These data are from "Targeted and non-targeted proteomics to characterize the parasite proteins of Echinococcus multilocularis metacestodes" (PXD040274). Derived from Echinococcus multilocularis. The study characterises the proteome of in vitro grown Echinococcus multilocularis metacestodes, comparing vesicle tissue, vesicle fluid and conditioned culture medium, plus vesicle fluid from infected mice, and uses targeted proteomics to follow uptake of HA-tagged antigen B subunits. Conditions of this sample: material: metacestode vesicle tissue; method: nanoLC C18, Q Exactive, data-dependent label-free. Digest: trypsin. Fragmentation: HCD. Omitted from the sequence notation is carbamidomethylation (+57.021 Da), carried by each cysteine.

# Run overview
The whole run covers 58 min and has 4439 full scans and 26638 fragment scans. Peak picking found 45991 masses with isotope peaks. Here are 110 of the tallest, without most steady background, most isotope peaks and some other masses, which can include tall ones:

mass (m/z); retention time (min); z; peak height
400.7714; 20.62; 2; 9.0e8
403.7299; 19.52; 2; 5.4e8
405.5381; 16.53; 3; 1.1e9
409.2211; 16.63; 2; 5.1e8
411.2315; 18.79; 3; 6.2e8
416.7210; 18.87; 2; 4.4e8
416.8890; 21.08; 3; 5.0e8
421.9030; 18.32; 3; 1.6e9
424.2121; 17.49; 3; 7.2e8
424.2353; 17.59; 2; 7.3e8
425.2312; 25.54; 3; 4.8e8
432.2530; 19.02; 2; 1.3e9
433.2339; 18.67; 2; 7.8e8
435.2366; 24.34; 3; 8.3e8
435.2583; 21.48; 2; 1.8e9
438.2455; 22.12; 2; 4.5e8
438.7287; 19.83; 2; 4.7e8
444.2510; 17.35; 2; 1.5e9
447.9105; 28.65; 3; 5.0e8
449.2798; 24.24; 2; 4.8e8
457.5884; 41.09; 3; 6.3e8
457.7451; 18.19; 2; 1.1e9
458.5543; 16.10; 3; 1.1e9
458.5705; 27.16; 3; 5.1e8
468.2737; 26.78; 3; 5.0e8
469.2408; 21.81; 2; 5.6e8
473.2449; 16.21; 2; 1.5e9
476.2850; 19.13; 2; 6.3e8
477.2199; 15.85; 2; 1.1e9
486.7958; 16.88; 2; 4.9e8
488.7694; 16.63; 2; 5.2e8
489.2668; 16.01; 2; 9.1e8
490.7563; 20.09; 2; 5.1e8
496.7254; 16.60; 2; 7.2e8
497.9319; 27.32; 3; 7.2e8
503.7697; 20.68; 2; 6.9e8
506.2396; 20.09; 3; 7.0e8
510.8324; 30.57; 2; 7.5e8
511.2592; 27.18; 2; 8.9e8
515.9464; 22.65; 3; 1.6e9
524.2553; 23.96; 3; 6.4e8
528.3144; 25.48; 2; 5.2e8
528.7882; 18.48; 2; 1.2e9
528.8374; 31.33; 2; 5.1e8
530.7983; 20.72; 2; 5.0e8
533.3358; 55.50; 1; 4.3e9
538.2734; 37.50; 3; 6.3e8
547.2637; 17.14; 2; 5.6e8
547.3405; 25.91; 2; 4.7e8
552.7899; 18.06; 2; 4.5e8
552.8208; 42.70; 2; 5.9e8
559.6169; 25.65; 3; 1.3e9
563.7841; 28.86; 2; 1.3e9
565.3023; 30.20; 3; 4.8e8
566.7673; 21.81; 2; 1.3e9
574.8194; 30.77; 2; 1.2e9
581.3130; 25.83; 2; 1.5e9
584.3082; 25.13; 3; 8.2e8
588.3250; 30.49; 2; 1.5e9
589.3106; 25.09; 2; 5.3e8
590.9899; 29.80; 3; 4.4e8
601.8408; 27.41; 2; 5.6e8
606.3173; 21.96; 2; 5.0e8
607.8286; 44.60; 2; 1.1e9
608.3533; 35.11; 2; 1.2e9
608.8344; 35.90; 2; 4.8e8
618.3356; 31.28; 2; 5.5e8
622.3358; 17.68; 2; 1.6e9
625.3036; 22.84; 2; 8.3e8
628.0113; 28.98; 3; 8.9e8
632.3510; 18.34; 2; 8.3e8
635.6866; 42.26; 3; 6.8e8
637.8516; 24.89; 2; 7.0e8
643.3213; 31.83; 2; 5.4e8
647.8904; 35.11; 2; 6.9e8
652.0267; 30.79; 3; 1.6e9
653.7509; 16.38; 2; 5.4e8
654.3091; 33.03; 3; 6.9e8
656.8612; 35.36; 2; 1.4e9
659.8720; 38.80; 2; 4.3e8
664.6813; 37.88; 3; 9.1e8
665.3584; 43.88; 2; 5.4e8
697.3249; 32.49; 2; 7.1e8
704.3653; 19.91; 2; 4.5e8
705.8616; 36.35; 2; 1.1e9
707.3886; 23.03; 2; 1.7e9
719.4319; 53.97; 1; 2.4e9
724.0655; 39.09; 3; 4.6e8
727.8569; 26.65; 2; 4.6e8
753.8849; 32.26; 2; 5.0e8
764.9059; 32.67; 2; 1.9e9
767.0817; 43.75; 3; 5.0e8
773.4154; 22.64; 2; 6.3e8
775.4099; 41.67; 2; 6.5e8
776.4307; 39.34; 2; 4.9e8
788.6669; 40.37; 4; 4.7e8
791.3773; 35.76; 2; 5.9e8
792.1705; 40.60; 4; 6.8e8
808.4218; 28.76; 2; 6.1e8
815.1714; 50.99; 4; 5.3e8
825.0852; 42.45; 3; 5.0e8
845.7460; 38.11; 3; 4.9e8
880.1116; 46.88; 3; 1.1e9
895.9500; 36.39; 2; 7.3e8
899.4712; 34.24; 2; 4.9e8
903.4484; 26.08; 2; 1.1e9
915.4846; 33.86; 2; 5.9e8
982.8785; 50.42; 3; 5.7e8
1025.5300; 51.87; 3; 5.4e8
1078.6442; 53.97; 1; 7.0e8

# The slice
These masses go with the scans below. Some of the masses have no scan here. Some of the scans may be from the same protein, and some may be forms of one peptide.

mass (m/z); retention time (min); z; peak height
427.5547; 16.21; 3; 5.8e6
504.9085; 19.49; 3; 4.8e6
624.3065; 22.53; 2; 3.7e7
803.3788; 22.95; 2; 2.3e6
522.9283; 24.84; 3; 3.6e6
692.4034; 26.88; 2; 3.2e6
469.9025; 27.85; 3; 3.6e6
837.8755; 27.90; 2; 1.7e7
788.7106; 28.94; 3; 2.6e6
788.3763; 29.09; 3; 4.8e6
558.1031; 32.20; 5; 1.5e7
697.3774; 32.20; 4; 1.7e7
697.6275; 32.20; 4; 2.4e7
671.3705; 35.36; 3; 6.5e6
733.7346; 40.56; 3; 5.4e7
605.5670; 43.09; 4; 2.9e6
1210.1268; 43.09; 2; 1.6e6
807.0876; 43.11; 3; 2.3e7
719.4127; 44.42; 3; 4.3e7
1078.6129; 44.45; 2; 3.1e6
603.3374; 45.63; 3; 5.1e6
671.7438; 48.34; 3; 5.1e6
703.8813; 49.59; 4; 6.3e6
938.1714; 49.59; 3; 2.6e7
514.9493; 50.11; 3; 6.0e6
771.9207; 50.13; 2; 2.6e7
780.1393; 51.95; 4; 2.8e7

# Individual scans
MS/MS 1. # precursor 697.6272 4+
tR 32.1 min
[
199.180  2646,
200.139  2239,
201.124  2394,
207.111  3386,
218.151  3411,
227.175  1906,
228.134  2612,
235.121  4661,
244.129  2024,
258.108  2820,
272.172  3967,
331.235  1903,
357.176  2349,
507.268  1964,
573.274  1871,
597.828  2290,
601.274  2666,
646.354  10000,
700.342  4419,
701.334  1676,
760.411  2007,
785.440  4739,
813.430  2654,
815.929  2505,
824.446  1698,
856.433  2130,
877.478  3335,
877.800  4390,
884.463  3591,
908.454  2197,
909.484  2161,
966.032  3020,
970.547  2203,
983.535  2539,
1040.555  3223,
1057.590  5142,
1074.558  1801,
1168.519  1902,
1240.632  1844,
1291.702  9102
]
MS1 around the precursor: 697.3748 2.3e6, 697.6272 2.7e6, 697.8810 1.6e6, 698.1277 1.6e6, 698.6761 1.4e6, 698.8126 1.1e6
Top candidate: GVSFTQHVLAVQEVPHSGKPDELLAK isolated at M+1 (high)
From: transketolase (EmuJ_000103100, A0A077RCQ5)
Fragment matches: 199.180 internal LL-CO, 200.139 y(2)-H2O, 201.124 y(2)-NH3, 218.151 y(2), 227.175 internal LL, 228.134 internal VQ, 235.121 internal PH, 244.129 b(3), 258.108 internal QE, 331.235 y(3), 357.176 internal VQE, 507.268 y(14)+++, 597.828 y(11)++, 646.354 y(12)++, 760.411 y(14)++, 785.440 y(7), 815.929 y(15)-NH3++, 824.446 y(15)++, 856.433 b(8), 877.478 y(24)+++, 909.484 y(17)++, 966.032 y(18)++, 970.547 y(9), 1040.555 b(10), 1057.590 y(10), 1291.702 y(12)

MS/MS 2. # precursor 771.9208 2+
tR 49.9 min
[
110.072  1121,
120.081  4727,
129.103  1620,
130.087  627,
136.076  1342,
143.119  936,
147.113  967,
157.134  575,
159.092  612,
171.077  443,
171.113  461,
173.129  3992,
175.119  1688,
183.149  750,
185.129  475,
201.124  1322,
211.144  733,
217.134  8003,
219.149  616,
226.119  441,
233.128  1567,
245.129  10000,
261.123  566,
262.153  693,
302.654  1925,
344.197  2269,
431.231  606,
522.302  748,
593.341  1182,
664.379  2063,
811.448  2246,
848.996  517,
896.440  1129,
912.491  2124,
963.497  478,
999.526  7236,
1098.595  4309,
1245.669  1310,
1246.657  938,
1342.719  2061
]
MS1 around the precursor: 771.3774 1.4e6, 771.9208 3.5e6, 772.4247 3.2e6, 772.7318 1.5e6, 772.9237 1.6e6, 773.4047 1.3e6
Top candidate: TVPFVSTFAAFLSR (high)
From: transketolase (EmuJ_000103100, A0A077RCQ5)
Fragment matches: 120.081 imm F, 173.129 a(2), 175.119 y(1), 201.124 b(2), 217.134 internal PF-CO, 245.129 internal PF, 262.153 y(2), 344.197 internal VPF, 431.231 internal PFVS, 522.302 y(4), 593.341 y(5), 664.379 y(6), 811.448 y(7), 912.491 y(8), 999.526 y(9), 1098.595 y(10), 1245.669 y(11), 1342.719 y(12)

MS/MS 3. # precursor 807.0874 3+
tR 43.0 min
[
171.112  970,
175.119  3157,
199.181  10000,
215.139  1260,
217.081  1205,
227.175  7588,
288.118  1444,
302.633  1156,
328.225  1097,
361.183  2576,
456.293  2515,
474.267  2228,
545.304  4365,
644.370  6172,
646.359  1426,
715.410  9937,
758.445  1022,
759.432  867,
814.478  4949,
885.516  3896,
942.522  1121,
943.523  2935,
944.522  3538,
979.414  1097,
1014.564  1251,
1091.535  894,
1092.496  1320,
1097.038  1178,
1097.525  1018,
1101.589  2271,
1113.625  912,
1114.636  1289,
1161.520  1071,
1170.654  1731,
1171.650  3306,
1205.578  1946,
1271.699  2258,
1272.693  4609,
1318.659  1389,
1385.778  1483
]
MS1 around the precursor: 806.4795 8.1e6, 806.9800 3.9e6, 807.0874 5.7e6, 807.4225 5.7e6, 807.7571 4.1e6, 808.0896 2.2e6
Top candidate: LITVEDHGPEGGLSEAVAVALGER (high)
From: transketolase (EmuJ_000103100, A0A077RCQ5)
Fragment matches: 171.112 internal GL, 175.119 y(1), 199.181 a(2), 215.139 internal IT, 217.081 internal SE, 227.175 b(2), 288.118 internal SEA, 328.225 b(3), 361.183 y(3), 474.267 y(4), 545.304 y(5), 644.370 y(6), 715.410 y(7), 814.478 y(8), 885.516 y(9), 1014.564 y(10), 1091.535 b(10), 1097.038 y(22)++, 1101.589 y(11), 1205.578 b(12), 1271.699 y(13), 1318.659 b(13)

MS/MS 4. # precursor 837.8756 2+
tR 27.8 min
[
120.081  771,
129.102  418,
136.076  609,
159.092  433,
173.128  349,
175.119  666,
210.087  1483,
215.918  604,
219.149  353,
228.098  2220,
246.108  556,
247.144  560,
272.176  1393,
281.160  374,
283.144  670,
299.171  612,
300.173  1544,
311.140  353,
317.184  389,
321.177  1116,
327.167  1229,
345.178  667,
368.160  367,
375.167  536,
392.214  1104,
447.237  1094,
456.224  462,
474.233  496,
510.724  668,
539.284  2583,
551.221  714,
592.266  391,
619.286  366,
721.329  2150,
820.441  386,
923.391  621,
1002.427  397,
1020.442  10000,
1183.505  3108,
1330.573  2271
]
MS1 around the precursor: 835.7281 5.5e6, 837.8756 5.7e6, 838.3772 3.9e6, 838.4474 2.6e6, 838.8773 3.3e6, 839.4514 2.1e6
Top candidate: GSTVFYPSDAVSCER (high)
From: transketolase (EmuJ_000103100, A0A077RCQ5)
Fragment matches: 120.081 imm F, 136.076 imm Y, 175.119 y(1), 219.149 internal VF-CO, 228.098 b(3)-H2O, 246.108 b(3), 247.144 internal VF, 283.144 internal FY-CO, 311.140 internal FY, 317.184 a(4), 327.167 b(4)-H2O, 345.178 b(4), 474.233 b(5)-H2O, 510.724 y(9)++, 551.221 y(4), 721.329 y(6), 923.391 y(8), 1002.427 y(9)-H2O, 1020.442 y(9), 1183.505 y(10), 1330.573 y(11)

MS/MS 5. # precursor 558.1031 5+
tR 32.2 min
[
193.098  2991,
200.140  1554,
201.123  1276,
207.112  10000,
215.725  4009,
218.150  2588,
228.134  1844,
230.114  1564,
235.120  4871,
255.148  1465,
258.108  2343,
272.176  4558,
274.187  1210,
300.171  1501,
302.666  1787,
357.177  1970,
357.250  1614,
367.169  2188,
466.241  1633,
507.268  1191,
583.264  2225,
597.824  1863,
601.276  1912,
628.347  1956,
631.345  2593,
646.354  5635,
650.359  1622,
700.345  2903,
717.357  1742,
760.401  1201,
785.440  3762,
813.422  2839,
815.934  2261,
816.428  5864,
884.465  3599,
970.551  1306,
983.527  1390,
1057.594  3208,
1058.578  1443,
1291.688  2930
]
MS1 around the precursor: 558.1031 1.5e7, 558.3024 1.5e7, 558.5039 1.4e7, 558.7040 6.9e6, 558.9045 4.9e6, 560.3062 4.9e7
Top candidate: GVSFTQHVLAVQEVPHSGKPDELLAK (fairly high)
From: transketolase (EmuJ_000103100, A0A077RCQ5)
Fragment matches: 200.140 y(2)-H2O, 201.123 y(2)-NH3, 218.150 y(2), 357.177 internal VQE, 367.169 internal TQH, 466.241 internal TQHV, 507.268 y(14)+++, 597.824 y(11)++, 646.354 y(12)++, 760.401 y(14)++, 785.440 y(7), 815.934 y(15)-NH3++, 970.551 y(9), 1057.594 y(10), 1291.688 y(12)

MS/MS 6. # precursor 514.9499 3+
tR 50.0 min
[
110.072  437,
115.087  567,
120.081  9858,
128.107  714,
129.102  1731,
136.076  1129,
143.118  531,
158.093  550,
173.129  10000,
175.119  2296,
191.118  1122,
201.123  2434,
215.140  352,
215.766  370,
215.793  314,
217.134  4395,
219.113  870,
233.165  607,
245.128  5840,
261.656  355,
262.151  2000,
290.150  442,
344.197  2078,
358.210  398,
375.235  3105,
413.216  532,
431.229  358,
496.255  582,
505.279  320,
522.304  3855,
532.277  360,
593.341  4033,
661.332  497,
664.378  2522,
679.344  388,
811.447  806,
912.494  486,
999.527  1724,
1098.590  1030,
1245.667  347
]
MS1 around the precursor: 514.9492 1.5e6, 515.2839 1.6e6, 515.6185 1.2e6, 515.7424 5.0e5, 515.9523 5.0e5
Same neutral mass as scan 2, in a different charge state and at about the same time. Recurring here: that scan's y(4), y(5), y(6), y(7), y(8), y(9), y(10) and y(11).
Top candidate: TVPFVSTFAAFLSR (high)
From: transketolase (EmuJ_000103100, A0A077RCQ5)
Fragment matches: 120.081 imm F, 158.093 y(1)-NH3, 173.129 a(2), 175.119 y(1), 191.118 internal FA-CO, 201.123 b(2), 217.134 internal PF-CO, 219.113 internal FA, 245.128 internal PF, 261.656 y(4)++, 262.151 y(2), 290.150 internal FAA, 344.197 internal VPF, 358.210 y(3)-NH3, 375.235 y(3), 431.229 internal PFVS, 505.279 y(4)-NH3, 522.304 y(4), 532.277 internal PFVST, 593.341 y(5), 664.378 y(6), 679.344 internal PFVSTF, 811.447 y(7), 912.494 y(8), 999.527 y(9), 1098.590 y(10), 1245.667 y(11)

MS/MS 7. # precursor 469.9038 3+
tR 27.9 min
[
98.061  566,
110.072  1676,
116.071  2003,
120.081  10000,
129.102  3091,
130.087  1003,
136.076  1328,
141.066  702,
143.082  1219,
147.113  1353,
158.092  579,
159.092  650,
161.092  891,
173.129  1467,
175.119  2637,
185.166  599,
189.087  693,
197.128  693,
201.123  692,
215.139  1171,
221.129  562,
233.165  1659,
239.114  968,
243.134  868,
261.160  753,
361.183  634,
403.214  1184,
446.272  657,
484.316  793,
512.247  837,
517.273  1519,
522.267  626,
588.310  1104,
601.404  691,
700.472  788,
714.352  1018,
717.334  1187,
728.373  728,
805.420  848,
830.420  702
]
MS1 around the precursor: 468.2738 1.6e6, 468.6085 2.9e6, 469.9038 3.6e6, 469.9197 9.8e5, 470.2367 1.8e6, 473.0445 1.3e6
Top candidate: STFLEIACHTTK (fairly high)
From: Ras GTP binding protein A (EmuJ_000119400, A0A087VZ48)
Fragment matches: 110.072 imm H, 116.071 y(2)-NH3++, 120.081 imm F, 129.102 y(1)-H2O, 130.087 y(1)-NH3, 147.113 y(1), 161.092 a(2), 189.087 b(2), 717.334 y(6), 830.420 y(7)

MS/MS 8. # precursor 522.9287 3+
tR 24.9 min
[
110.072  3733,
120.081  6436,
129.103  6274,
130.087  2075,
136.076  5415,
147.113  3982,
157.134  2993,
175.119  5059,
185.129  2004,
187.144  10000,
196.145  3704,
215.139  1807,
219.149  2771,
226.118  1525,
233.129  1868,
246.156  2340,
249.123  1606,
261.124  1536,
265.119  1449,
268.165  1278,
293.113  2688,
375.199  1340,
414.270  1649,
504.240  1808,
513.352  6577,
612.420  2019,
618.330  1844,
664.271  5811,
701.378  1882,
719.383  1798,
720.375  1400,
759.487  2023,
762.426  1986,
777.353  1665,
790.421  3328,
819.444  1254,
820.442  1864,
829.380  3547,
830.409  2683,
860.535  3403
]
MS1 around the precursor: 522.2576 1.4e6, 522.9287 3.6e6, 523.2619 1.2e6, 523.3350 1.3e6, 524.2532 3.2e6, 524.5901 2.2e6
Top candidate: YRINATAICEEAR (high)
From: transketolase (EmuJ_000103100, A0A077RCQ5)
Fragment matches: 136.076 imm Y, 175.119 y(1), 246.156 y(2), 375.199 y(3), 504.240 y(4), 618.330 b(5), 664.271 y(5), 701.378 b(6)-H2O, 719.383 b(6), 762.426 a(7), 777.353 y(6), 790.421 b(7)

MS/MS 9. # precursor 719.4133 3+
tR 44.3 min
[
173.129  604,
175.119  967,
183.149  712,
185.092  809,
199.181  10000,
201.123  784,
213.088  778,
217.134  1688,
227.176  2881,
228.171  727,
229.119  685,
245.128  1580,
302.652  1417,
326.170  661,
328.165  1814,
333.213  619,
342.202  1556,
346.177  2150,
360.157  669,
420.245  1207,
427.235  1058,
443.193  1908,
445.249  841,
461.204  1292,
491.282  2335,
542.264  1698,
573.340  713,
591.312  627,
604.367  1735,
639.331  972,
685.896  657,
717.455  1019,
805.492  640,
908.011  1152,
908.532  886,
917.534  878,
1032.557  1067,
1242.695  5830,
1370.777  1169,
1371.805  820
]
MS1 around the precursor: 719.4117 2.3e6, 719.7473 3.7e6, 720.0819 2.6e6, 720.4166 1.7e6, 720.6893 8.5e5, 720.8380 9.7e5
Top candidate: IIDPFTVKPIDAELIASSVK (high)
From: transketolase (EmuJ_000103100, A0A077RCQ5)
Fragment matches: 173.129 internal TV-CO, 185.092 internal DP-CO, 199.181 a(2), 201.123 internal TV, 213.088 internal DP, 217.134 internal PF-CO, 227.176 b(2), 228.171 y(2)-H2O, 229.119 internal ID, 245.128 internal PF, 326.170 internal IDP, 328.165 internal PFT-H2O, 333.213 y(3), 342.202 b(3), 346.177 internal PFT, 360.157 internal DPF, 420.245 y(4), 461.204 internal DPFT, 491.282 y(5), 573.340 internal PFTVK, 604.367 y(6), 639.331 internal PIDAEL, 685.896 y(13)++, 717.455 y(7), 908.011 y(17)++, 917.534 y(9), 1032.557 y(10), 1242.695 y(12), 1370.777 y(13)

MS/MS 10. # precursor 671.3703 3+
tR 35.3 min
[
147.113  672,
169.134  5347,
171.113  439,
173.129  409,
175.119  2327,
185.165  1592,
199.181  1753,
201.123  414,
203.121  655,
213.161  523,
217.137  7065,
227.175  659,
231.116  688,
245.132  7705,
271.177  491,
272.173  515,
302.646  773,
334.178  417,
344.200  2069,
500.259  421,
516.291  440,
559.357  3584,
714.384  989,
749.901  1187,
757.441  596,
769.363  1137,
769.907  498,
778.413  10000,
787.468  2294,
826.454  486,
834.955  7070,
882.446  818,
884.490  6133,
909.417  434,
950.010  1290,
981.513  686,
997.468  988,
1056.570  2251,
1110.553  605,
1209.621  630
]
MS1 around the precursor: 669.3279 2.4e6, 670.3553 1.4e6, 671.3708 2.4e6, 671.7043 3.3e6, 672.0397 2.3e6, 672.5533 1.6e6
Top candidate: IMVIGATNRPGDLDSAILR (high)
From: ATPase family AAA domain containing protein 1 B (EmuJ_000076600, A0A087VXJ8)
Fragment matches: 171.113 internal IG, 175.119 y(1), 185.165 internal VI-CO, 199.181 internal IL-CO, 203.121 internal MV-CO, 213.161 internal VI, 217.137 a(2), 227.175 internal IL, 231.116 internal MV, 245.132 b(2), 271.177 y(2)-NH3, 344.200 b(3), 559.357 y(5), 714.384 y(13)++, 749.901 y(14)++, 769.907 y(15)-NH3++, 778.413 y(15)++, 787.468 y(7), 834.955 y(16)++, 884.490 y(17)++, 950.010 y(18)++, 1056.570 y(10)

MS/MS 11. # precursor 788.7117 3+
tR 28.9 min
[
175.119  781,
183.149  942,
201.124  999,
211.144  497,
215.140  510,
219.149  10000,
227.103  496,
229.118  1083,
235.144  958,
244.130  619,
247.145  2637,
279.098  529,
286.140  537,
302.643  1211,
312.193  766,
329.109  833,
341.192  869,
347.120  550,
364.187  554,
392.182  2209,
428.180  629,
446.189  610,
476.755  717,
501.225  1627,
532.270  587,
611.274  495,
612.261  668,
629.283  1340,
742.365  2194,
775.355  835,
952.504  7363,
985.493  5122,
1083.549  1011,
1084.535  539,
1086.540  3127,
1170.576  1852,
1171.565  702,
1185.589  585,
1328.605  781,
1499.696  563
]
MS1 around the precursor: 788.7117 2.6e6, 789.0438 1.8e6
Top candidate: FVSDSGVATSNQSMPILQCHGK isolated at M+1 (fairly high)
From: palmitoyl-protein hydrolase (EmuJ_000465300, A0A068Y5J1)
Fragment matches: 183.149 internal PI-CO, 211.144 internal PI, 219.149 a(2), 244.130 internal SGV, 247.145 b(2), 341.192 y(3), 347.120 internal SDSG, 476.755 y(8)++, 501.225 y(4), 612.261 y(5)-NH3, 629.283 y(5), 742.365 y(6), 952.504 y(8), 1083.549 y(9), 1170.576 y(10), 1499.696 y(13)

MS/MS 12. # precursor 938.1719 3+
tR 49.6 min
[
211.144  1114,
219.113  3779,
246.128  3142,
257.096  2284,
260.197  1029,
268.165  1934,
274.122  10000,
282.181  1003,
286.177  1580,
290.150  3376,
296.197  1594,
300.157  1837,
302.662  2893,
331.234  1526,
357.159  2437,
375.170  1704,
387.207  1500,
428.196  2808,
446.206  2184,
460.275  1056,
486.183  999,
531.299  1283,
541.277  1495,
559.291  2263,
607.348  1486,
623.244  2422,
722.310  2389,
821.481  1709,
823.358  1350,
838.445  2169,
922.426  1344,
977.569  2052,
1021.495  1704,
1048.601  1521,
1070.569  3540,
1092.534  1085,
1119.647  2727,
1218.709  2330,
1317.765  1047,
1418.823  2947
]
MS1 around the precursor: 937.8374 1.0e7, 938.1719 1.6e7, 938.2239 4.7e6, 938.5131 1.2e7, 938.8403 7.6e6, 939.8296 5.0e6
Top candidate: ICLTALPSGEDHVTVVAAGVTLFEALK isolated at M+1 (high)
From: transketolase (EmuJ_000103100, A0A077RCQ5)
Fragment matches: 211.144 internal LP, 246.128 a(2), 260.197 y(2), 268.165 internal LTA-H2O, 274.122 b(2), 282.181 internal ALP, 286.177 internal LTA, 331.234 y(3), 357.159 internal CLT-H2O, 375.170 internal CLT, 387.207 b(3), 446.206 internal CLTA, 460.275 y(4), 486.183 internal PSGED, 531.299 a(5), 541.277 b(5)-H2O, 559.291 b(5), 607.348 y(5), 623.244 internal PSGEDH, 821.481 y(7), 838.445 b(8)-H2O, 977.569 y(9), 1048.601 y(10), 1070.569 y(21)++, 1119.647 y(11), 1218.709 y(12), 1317.765 y(13), 1418.823 y(14)

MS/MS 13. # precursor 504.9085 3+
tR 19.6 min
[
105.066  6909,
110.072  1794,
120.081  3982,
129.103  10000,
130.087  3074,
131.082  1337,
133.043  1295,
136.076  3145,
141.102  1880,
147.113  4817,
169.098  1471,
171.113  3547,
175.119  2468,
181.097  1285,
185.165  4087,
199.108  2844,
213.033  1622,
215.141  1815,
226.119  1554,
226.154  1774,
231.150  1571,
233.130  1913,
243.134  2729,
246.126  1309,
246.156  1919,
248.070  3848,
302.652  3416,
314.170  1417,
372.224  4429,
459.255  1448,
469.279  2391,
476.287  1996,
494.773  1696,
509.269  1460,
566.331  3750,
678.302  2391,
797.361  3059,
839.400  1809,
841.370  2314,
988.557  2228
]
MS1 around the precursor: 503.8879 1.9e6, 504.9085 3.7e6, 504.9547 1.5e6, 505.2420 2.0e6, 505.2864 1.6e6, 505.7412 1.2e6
Top candidate: SCLEAINEHSPGAK (fairly high)
From: Ras GTP binding protein A (EmuJ_000119400, A0A087VZ48)
Fragment matches: 110.072 imm H, 129.103 y(1)-H2O, 130.087 y(1)-NH3, 133.043 imm C(cam), 147.113 y(1), 248.070 b(2), 372.224 y(4), 459.255 y(5), 839.400 y(8)

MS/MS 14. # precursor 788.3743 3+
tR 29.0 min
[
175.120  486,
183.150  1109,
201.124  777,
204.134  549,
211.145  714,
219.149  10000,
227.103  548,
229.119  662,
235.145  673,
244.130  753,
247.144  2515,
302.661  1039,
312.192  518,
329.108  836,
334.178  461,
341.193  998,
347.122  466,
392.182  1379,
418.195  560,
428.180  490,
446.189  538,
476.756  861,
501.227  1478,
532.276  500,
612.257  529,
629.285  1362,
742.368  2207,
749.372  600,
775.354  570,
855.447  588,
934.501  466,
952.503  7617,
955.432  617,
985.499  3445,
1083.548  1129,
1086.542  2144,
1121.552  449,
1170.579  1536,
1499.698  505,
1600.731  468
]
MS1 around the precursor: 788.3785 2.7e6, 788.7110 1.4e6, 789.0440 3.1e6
Top candidate: FVSDSGVATSNQSMPILQCHGK (high)
From: palmitoyl-protein hydrolase (EmuJ_000465300, A0A068Y5J1)
Fragment matches: 183.150 internal PI-CO, 204.134 y(2), 211.145 internal PI, 219.149 a(2), 244.130 internal SGV, 247.144 b(2), 334.178 b(3), 341.193 y(3), 347.122 internal SDSG, 476.756 y(8)++, 501.227 y(4), 612.257 y(5)-NH3, 629.285 y(5), 742.368 y(6), 855.447 y(7), 952.503 y(8), 1083.548 y(9), 1170.579 y(10), 1499.698 y(13)

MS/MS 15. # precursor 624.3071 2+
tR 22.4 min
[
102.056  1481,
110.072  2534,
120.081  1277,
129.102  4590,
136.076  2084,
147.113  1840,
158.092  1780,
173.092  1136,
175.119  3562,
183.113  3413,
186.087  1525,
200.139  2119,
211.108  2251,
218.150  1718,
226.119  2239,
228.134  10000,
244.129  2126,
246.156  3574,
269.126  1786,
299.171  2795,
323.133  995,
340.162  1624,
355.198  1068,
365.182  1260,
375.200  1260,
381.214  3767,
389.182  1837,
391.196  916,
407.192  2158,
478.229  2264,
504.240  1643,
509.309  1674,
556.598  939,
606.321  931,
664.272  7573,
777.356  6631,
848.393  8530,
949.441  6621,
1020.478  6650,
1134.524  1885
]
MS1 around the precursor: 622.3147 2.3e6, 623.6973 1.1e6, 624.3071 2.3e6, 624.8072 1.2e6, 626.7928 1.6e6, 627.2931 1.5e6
Against scan 8, the neutral mass is about 319.16 Da lighter. Shared peaks include that scan's y(1), y(2), y(3), y(4), y(5) and y(6). Moved by the same mass: that scan's b(5) to 299.171 (b(3) here).
Top candidate: INATAICEEAR (high)
From: transketolase (EmuJ_000103100, A0A077RCQ5)
Fragment matches: 102.056 imm E, 158.092 y(1)-NH3, 173.092 internal AT, 175.119 y(1), 186.087 internal NA, 200.139 a(2), 211.108 b(2)-NH3, 226.119 internal ATA-H2O, 228.134 b(2), 244.129 internal ATA, 246.156 y(2), 299.171 b(3), 375.200 y(3), 389.182 y(6)++, 504.240 y(4), 664.272 y(5), 777.356 y(6), 848.393 y(7), 949.441 y(8), 1020.478 y(9), 1134.524 y(10)

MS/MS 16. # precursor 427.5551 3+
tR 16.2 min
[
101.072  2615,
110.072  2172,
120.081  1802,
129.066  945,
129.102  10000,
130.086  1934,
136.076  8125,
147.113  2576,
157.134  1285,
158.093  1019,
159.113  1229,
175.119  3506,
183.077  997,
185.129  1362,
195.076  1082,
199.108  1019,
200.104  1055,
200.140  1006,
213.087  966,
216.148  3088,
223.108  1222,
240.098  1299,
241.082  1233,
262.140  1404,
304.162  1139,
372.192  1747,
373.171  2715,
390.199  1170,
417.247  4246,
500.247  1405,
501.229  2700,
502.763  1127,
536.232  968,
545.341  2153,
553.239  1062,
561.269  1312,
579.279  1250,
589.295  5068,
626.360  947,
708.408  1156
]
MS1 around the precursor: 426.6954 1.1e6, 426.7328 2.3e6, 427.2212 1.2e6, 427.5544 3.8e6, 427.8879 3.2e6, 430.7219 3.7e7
Top candidate: AKYDTLAQQDK (high)
From: High mobility group protein (EmuJ_001049000, A0A068YKT4)
Fragment matches: 101.072 imm Q, 129.102 y(1)-H2O, 130.086 y(1)-NH3, 136.076 imm Y, 147.113 y(1), 200.140 b(2), 262.140 y(2), 372.192 y(3)-H2O, 373.171 y(3)-NH3, 390.199 y(3), 500.247 y(4)-H2O, 501.229 y(4)-NH3, 561.269 b(5)-H2O, 579.279 b(5), 589.295 y(5)

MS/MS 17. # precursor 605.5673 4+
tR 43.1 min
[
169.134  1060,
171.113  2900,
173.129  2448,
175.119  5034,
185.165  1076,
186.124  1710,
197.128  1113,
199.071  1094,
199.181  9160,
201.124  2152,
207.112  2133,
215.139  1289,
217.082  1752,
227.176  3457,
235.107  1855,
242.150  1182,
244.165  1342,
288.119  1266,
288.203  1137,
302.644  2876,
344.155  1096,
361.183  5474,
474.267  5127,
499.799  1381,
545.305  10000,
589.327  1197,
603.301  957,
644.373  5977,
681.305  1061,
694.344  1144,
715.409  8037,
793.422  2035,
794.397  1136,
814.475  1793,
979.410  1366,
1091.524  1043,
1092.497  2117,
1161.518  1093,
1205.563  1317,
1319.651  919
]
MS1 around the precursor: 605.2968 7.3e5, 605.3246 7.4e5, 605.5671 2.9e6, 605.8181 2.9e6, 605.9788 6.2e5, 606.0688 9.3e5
Same neutral mass as scan 3, in a different charge state and at about the same time. Shared peaks include that scan's b(2), y(1), y(3), y(4), y(5), y(6), y(7) and y(8).
Top candidate: LITVEDHGPEGGLSEAVAVALGER (fairly high)
From: transketolase (EmuJ_000103100, A0A077RCQ5)
Fragment matches: 171.113 internal GL, 173.129 internal TV-CO, 175.119 y(1), 197.128 internal IT-H2O, 199.071 internal SE-H2O, 199.181 a(2), 201.124 internal TV, 215.139 internal IT, 217.082 internal SE, 227.176 b(2), 242.150 internal AVA, 288.119 internal SEA, 344.155 y(3)-NH3, 361.183 y(3), 474.267 y(4), 545.305 y(5), 603.301 b(12)++, 644.373 y(6), 694.344 b(14)-H2O++, 715.409 y(7), 814.475 y(8)

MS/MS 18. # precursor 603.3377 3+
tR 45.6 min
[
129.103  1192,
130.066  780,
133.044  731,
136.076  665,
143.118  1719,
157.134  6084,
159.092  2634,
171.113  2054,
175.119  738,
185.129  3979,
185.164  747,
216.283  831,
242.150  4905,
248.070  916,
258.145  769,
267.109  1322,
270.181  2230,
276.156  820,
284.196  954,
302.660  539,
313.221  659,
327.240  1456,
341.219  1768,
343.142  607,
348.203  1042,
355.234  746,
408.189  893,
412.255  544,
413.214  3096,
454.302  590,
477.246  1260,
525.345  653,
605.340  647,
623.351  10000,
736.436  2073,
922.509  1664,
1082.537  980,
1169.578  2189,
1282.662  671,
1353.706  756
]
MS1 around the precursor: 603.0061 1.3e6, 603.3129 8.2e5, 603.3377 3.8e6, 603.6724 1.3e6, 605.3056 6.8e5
Top candidate: LAGLVALSCWLPLHEK isolated at M+1 (high)
From: palmitoyl-protein hydrolase (EmuJ_000465300, A0A068Y5J1)
Fragment matches: 129.103 y(1)-H2O, 130.066 y(2)-NH3++, 133.044 imm C(cam), 143.118 internal GL-CO, 157.134 a(2), 159.092 imm W, 171.113 internal GL, 185.129 b(2), 242.150 b(3), 248.070 internal SC, 258.145 y(2)-H2O, 267.109 internal HE, 270.181 internal GLV, 276.156 y(2), 284.196 internal LVA, 327.240 a(4), 341.219 internal AGLV, 348.203 internal PLH, 355.234 b(4), 413.214 y(3), 454.302 b(5), 477.246 internal PLHE, 525.345 b(6), 605.340 y(5)-H2O, 623.351 y(5), 736.436 y(6), 922.509 y(7), 1082.537 y(8), 1169.578 y(9), 1282.662 y(10), 1353.706 y(11)

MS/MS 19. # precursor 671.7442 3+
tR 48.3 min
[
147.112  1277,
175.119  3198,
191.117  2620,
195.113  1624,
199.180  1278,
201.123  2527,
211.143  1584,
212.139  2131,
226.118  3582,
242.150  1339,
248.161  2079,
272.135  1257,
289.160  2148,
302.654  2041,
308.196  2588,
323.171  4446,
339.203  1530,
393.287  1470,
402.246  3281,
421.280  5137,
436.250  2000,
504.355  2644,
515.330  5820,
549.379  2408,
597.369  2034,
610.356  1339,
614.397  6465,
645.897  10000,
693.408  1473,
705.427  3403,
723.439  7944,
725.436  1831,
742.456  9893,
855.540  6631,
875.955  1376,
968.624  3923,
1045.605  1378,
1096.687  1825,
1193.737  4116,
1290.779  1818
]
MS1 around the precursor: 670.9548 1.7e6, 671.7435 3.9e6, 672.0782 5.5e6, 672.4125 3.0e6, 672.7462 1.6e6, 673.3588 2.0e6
Top candidate: SSKPPLLPPQLLQVILNR (high)
From: 5'-AMP-activated protein kinase subunit beta-1 (EmuJ_000423400, A0A068XX85)
Fragment matches: 175.119 y(1), 195.113 internal PP, 211.143 internal PL, 226.118 internal PQ, 242.150 internal QL, 272.135 y(2)-NH3, 289.160 y(2), 308.196 internal PPL, 323.171 internal PPQ, 339.203 internal PQL, 402.246 y(3), 421.280 internal PPLL, 515.330 y(4), 597.369 y(10)++, 610.356 b(6), 614.397 y(5), 645.897 y(11)++, 705.427 b(7)-H2O, 723.439 b(7), 725.436 y(6)-NH3, 742.456 y(6), 855.540 y(7), 968.624 y(8), 1045.605 b(10), 1096.687 y(9), 1193.737 y(10), 1290.779 y(11)

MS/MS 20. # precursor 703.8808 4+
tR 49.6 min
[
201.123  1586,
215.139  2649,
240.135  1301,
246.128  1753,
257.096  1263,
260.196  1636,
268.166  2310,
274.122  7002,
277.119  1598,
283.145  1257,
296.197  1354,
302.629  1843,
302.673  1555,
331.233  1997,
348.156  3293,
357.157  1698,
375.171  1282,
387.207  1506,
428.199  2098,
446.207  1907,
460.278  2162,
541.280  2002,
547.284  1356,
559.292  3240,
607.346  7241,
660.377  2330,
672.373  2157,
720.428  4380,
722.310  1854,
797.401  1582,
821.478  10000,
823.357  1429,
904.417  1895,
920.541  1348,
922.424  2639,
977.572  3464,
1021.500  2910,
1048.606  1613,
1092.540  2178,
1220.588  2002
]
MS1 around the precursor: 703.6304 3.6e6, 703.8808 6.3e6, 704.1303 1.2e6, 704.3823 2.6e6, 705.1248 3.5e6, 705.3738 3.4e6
Top candidate: ICLTALPSGEDHVTVVAAGVTLFEALK isolated at M+1 (high)
From: transketolase (EmuJ_000103100, A0A077RCQ5)
Fragment matches: 201.123 internal VT, 215.139 internal LT, 246.128 a(2), 260.196 y(2), 274.122 b(2), 277.119 internal FE, 331.233 y(3), 348.156 internal FEA, 357.157 internal CLT-H2O, 375.171 internal CLT, 387.207 b(3), 446.207 internal CLTA, 460.278 y(4), 541.280 b(5)-H2O, 559.292 b(5), 607.346 y(5), 672.373 b(6), 720.428 y(6), 797.401 b(15)++, 821.478 y(7), 920.541 y(8), 977.572 y(9), 1048.606 y(10)

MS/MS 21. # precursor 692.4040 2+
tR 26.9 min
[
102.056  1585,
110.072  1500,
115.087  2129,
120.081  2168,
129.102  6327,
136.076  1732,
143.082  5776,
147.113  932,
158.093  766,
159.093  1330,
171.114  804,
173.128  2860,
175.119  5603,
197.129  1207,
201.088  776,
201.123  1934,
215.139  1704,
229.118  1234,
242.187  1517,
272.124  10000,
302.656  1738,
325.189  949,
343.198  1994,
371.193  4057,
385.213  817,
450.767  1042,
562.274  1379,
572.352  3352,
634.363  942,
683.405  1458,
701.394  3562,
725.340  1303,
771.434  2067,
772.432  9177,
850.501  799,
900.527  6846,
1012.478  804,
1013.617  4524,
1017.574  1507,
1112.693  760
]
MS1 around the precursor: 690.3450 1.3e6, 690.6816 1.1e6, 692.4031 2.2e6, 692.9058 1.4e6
Top candidate: AAEVLKAEGINLR (high)
From: transketolase (EmuJ_000103100, A0A077RCQ5)
Fragment matches: 102.056 imm E, 115.087 a(2), 143.082 b(2), 158.093 y(1)-NH3, 171.114 internal GI, 175.119 y(1), 201.088 internal AE, 201.123 internal EV-CO, 229.118 internal EV, 242.187 internal LK, 272.124 b(3), 343.198 a(4), 371.193 b(4), 450.767 y(8)++, 572.352 y(5), 683.405 b(7), 701.394 y(6), 772.432 y(7), 900.527 y(8), 1013.617 y(9)

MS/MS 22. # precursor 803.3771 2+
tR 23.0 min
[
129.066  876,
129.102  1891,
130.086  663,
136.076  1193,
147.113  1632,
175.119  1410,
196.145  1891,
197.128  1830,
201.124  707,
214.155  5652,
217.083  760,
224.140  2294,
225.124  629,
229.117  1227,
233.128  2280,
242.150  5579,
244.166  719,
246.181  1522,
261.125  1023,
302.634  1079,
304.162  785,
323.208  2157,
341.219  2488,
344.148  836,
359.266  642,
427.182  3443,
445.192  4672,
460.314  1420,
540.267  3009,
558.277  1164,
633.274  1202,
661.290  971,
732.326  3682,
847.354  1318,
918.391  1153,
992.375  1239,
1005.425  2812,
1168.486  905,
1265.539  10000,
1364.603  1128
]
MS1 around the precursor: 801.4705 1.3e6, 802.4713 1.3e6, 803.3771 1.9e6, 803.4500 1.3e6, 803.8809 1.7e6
Top candidate: QIVPYSADAGGNEER (high)
From: ATPase family AAA domain containing protein 1 B (EmuJ_000076600, A0A087VXJ8)
Fragment matches: 129.066 internal AG, 136.076 imm Y, 175.119 y(1), 197.128 internal VP, 214.155 a(2), 224.140 b(2)-H2O, 225.124 b(2)-NH3, 233.128 internal PY-CO, 242.150 b(2), 261.125 internal PY, 304.162 y(2), 323.208 b(3)-H2O, 341.219 b(3), 633.274 y(12)++, 661.290 y(6), 732.326 y(7), 847.354 y(8), 918.391 y(9), 1005.425 y(10), 1168.486 y(11), 1265.539 y(12), 1364.603 y(13)

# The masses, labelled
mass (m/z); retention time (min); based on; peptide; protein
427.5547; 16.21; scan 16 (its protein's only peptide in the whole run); AKYDTLAQQDK; High mobility group protein (A0A068YKT4) (rests on one peptide)
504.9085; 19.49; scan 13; SCLEAINEHSPGAK; Ras GTP binding protein A (A0A087VZ48)
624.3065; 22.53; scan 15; INATAICEEAR; transketolase (A0A077RCQ5)
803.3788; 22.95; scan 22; QIVPYSADAGGNEER; ATPase family AAA domain containing protein 1 B (A0A087VXJ8)
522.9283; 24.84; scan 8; YRINATAICEEAR; transketolase (A0A077RCQ5)
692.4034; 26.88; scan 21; AAEVLKAEGINLR; transketolase (A0A077RCQ5)
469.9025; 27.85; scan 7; STFLEIACHTTK; Ras GTP binding protein A (A0A087VZ48)
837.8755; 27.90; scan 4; GSTVFYPSDAVSCER; transketolase (A0A077RCQ5)
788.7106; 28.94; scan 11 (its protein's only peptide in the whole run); FVSDSGVATSNQSMPILQCHGK isolated at M+1; palmitoyl-protein hydrolase (A0A068Y5J1) (rests on one peptide)
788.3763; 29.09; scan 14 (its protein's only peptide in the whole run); FVSDSGVATSNQSMPILQCHGK; palmitoyl-protein hydrolase (A0A068Y5J1) (rests on one peptide)
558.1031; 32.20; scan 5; GVSFTQHVLAVQEVPHSGKPDELLAK; transketolase (A0A077RCQ5)
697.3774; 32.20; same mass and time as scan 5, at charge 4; GVSFTQHVLAVQEVPHSGKPDELLAK; transketolase (A0A077RCQ5)
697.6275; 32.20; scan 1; GVSFTQHVLAVQEVPHSGKPDELLAK isolated at M+1; transketolase (A0A077RCQ5)
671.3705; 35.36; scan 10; IMVIGATNRPGDLDSAILR; ATPase family AAA domain containing protein 1 B (A0A087VXJ8)
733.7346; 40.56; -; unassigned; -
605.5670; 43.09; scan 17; LITVEDHGPEGGLSEAVAVALGER; transketolase (A0A077RCQ5)
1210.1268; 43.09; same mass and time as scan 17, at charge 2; LITVEDHGPEGGLSEAVAVALGER; transketolase (A0A077RCQ5)
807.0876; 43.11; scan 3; LITVEDHGPEGGLSEAVAVALGER; transketolase (A0A077RCQ5)
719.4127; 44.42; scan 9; IIDPFTVKPIDAELIASSVK; transketolase (A0A077RCQ5)
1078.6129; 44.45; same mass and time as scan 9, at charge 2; IIDPFTVKPIDAELIASSVK; transketolase (A0A077RCQ5)
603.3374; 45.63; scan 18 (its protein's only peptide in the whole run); LAGLVALSCWLPLHEK isolated at M+1; palmitoyl-protein hydrolase (A0A068Y5J1) (rests on one peptide)
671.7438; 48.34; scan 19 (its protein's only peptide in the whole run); SSKPPLLPPQLLQVILNR; 5'-AMP-activated protein kinase subunit beta-1 (A0A068XX85) (rests on one peptide)
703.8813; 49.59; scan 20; ICLTALPSGEDHVTVVAAGVTLFEALK isolated at M+1; transketolase (A0A077RCQ5)
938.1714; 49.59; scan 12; ICLTALPSGEDHVTVVAAGVTLFEALK isolated at M+1; transketolase (A0A077RCQ5)
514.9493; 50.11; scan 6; TVPFVSTFAAFLSR; transketolase (A0A077RCQ5)
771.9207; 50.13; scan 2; TVPFVSTFAAFLSR; transketolase (A0A077RCQ5)
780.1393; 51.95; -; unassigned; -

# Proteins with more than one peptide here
- Scans 1, 2, 3, 4, 5, 6, 8, 9, 12, 15, 17, 20 and 21: 9 peptides of transketolase (EmuJ_000103100, A0A077RCQ5). These scans cover residues 381-394, 441-455, 493-552 and 558-620 of its 625 residues.
- Scans 7 and 13: 2 peptides of Ras GTP binding protein A (EmuJ_000119400, A0A087VZ48). These scans cover residues 39-52 and 140-151 of its 243 residues.
- Scans 10 and 22: 2 peptides of ATPase family AAA domain containing protein 1 B (EmuJ_000076600, A0A087VXJ8). These scans cover residues 53-67 and 287-305 of its 440 residues.
- Scans 11, 14 and 18: 2 peptides of palmitoyl-protein hydrolase (EmuJ_000465300, A0A068Y5J1). These scans cover residues 132-169 of its 227 residues.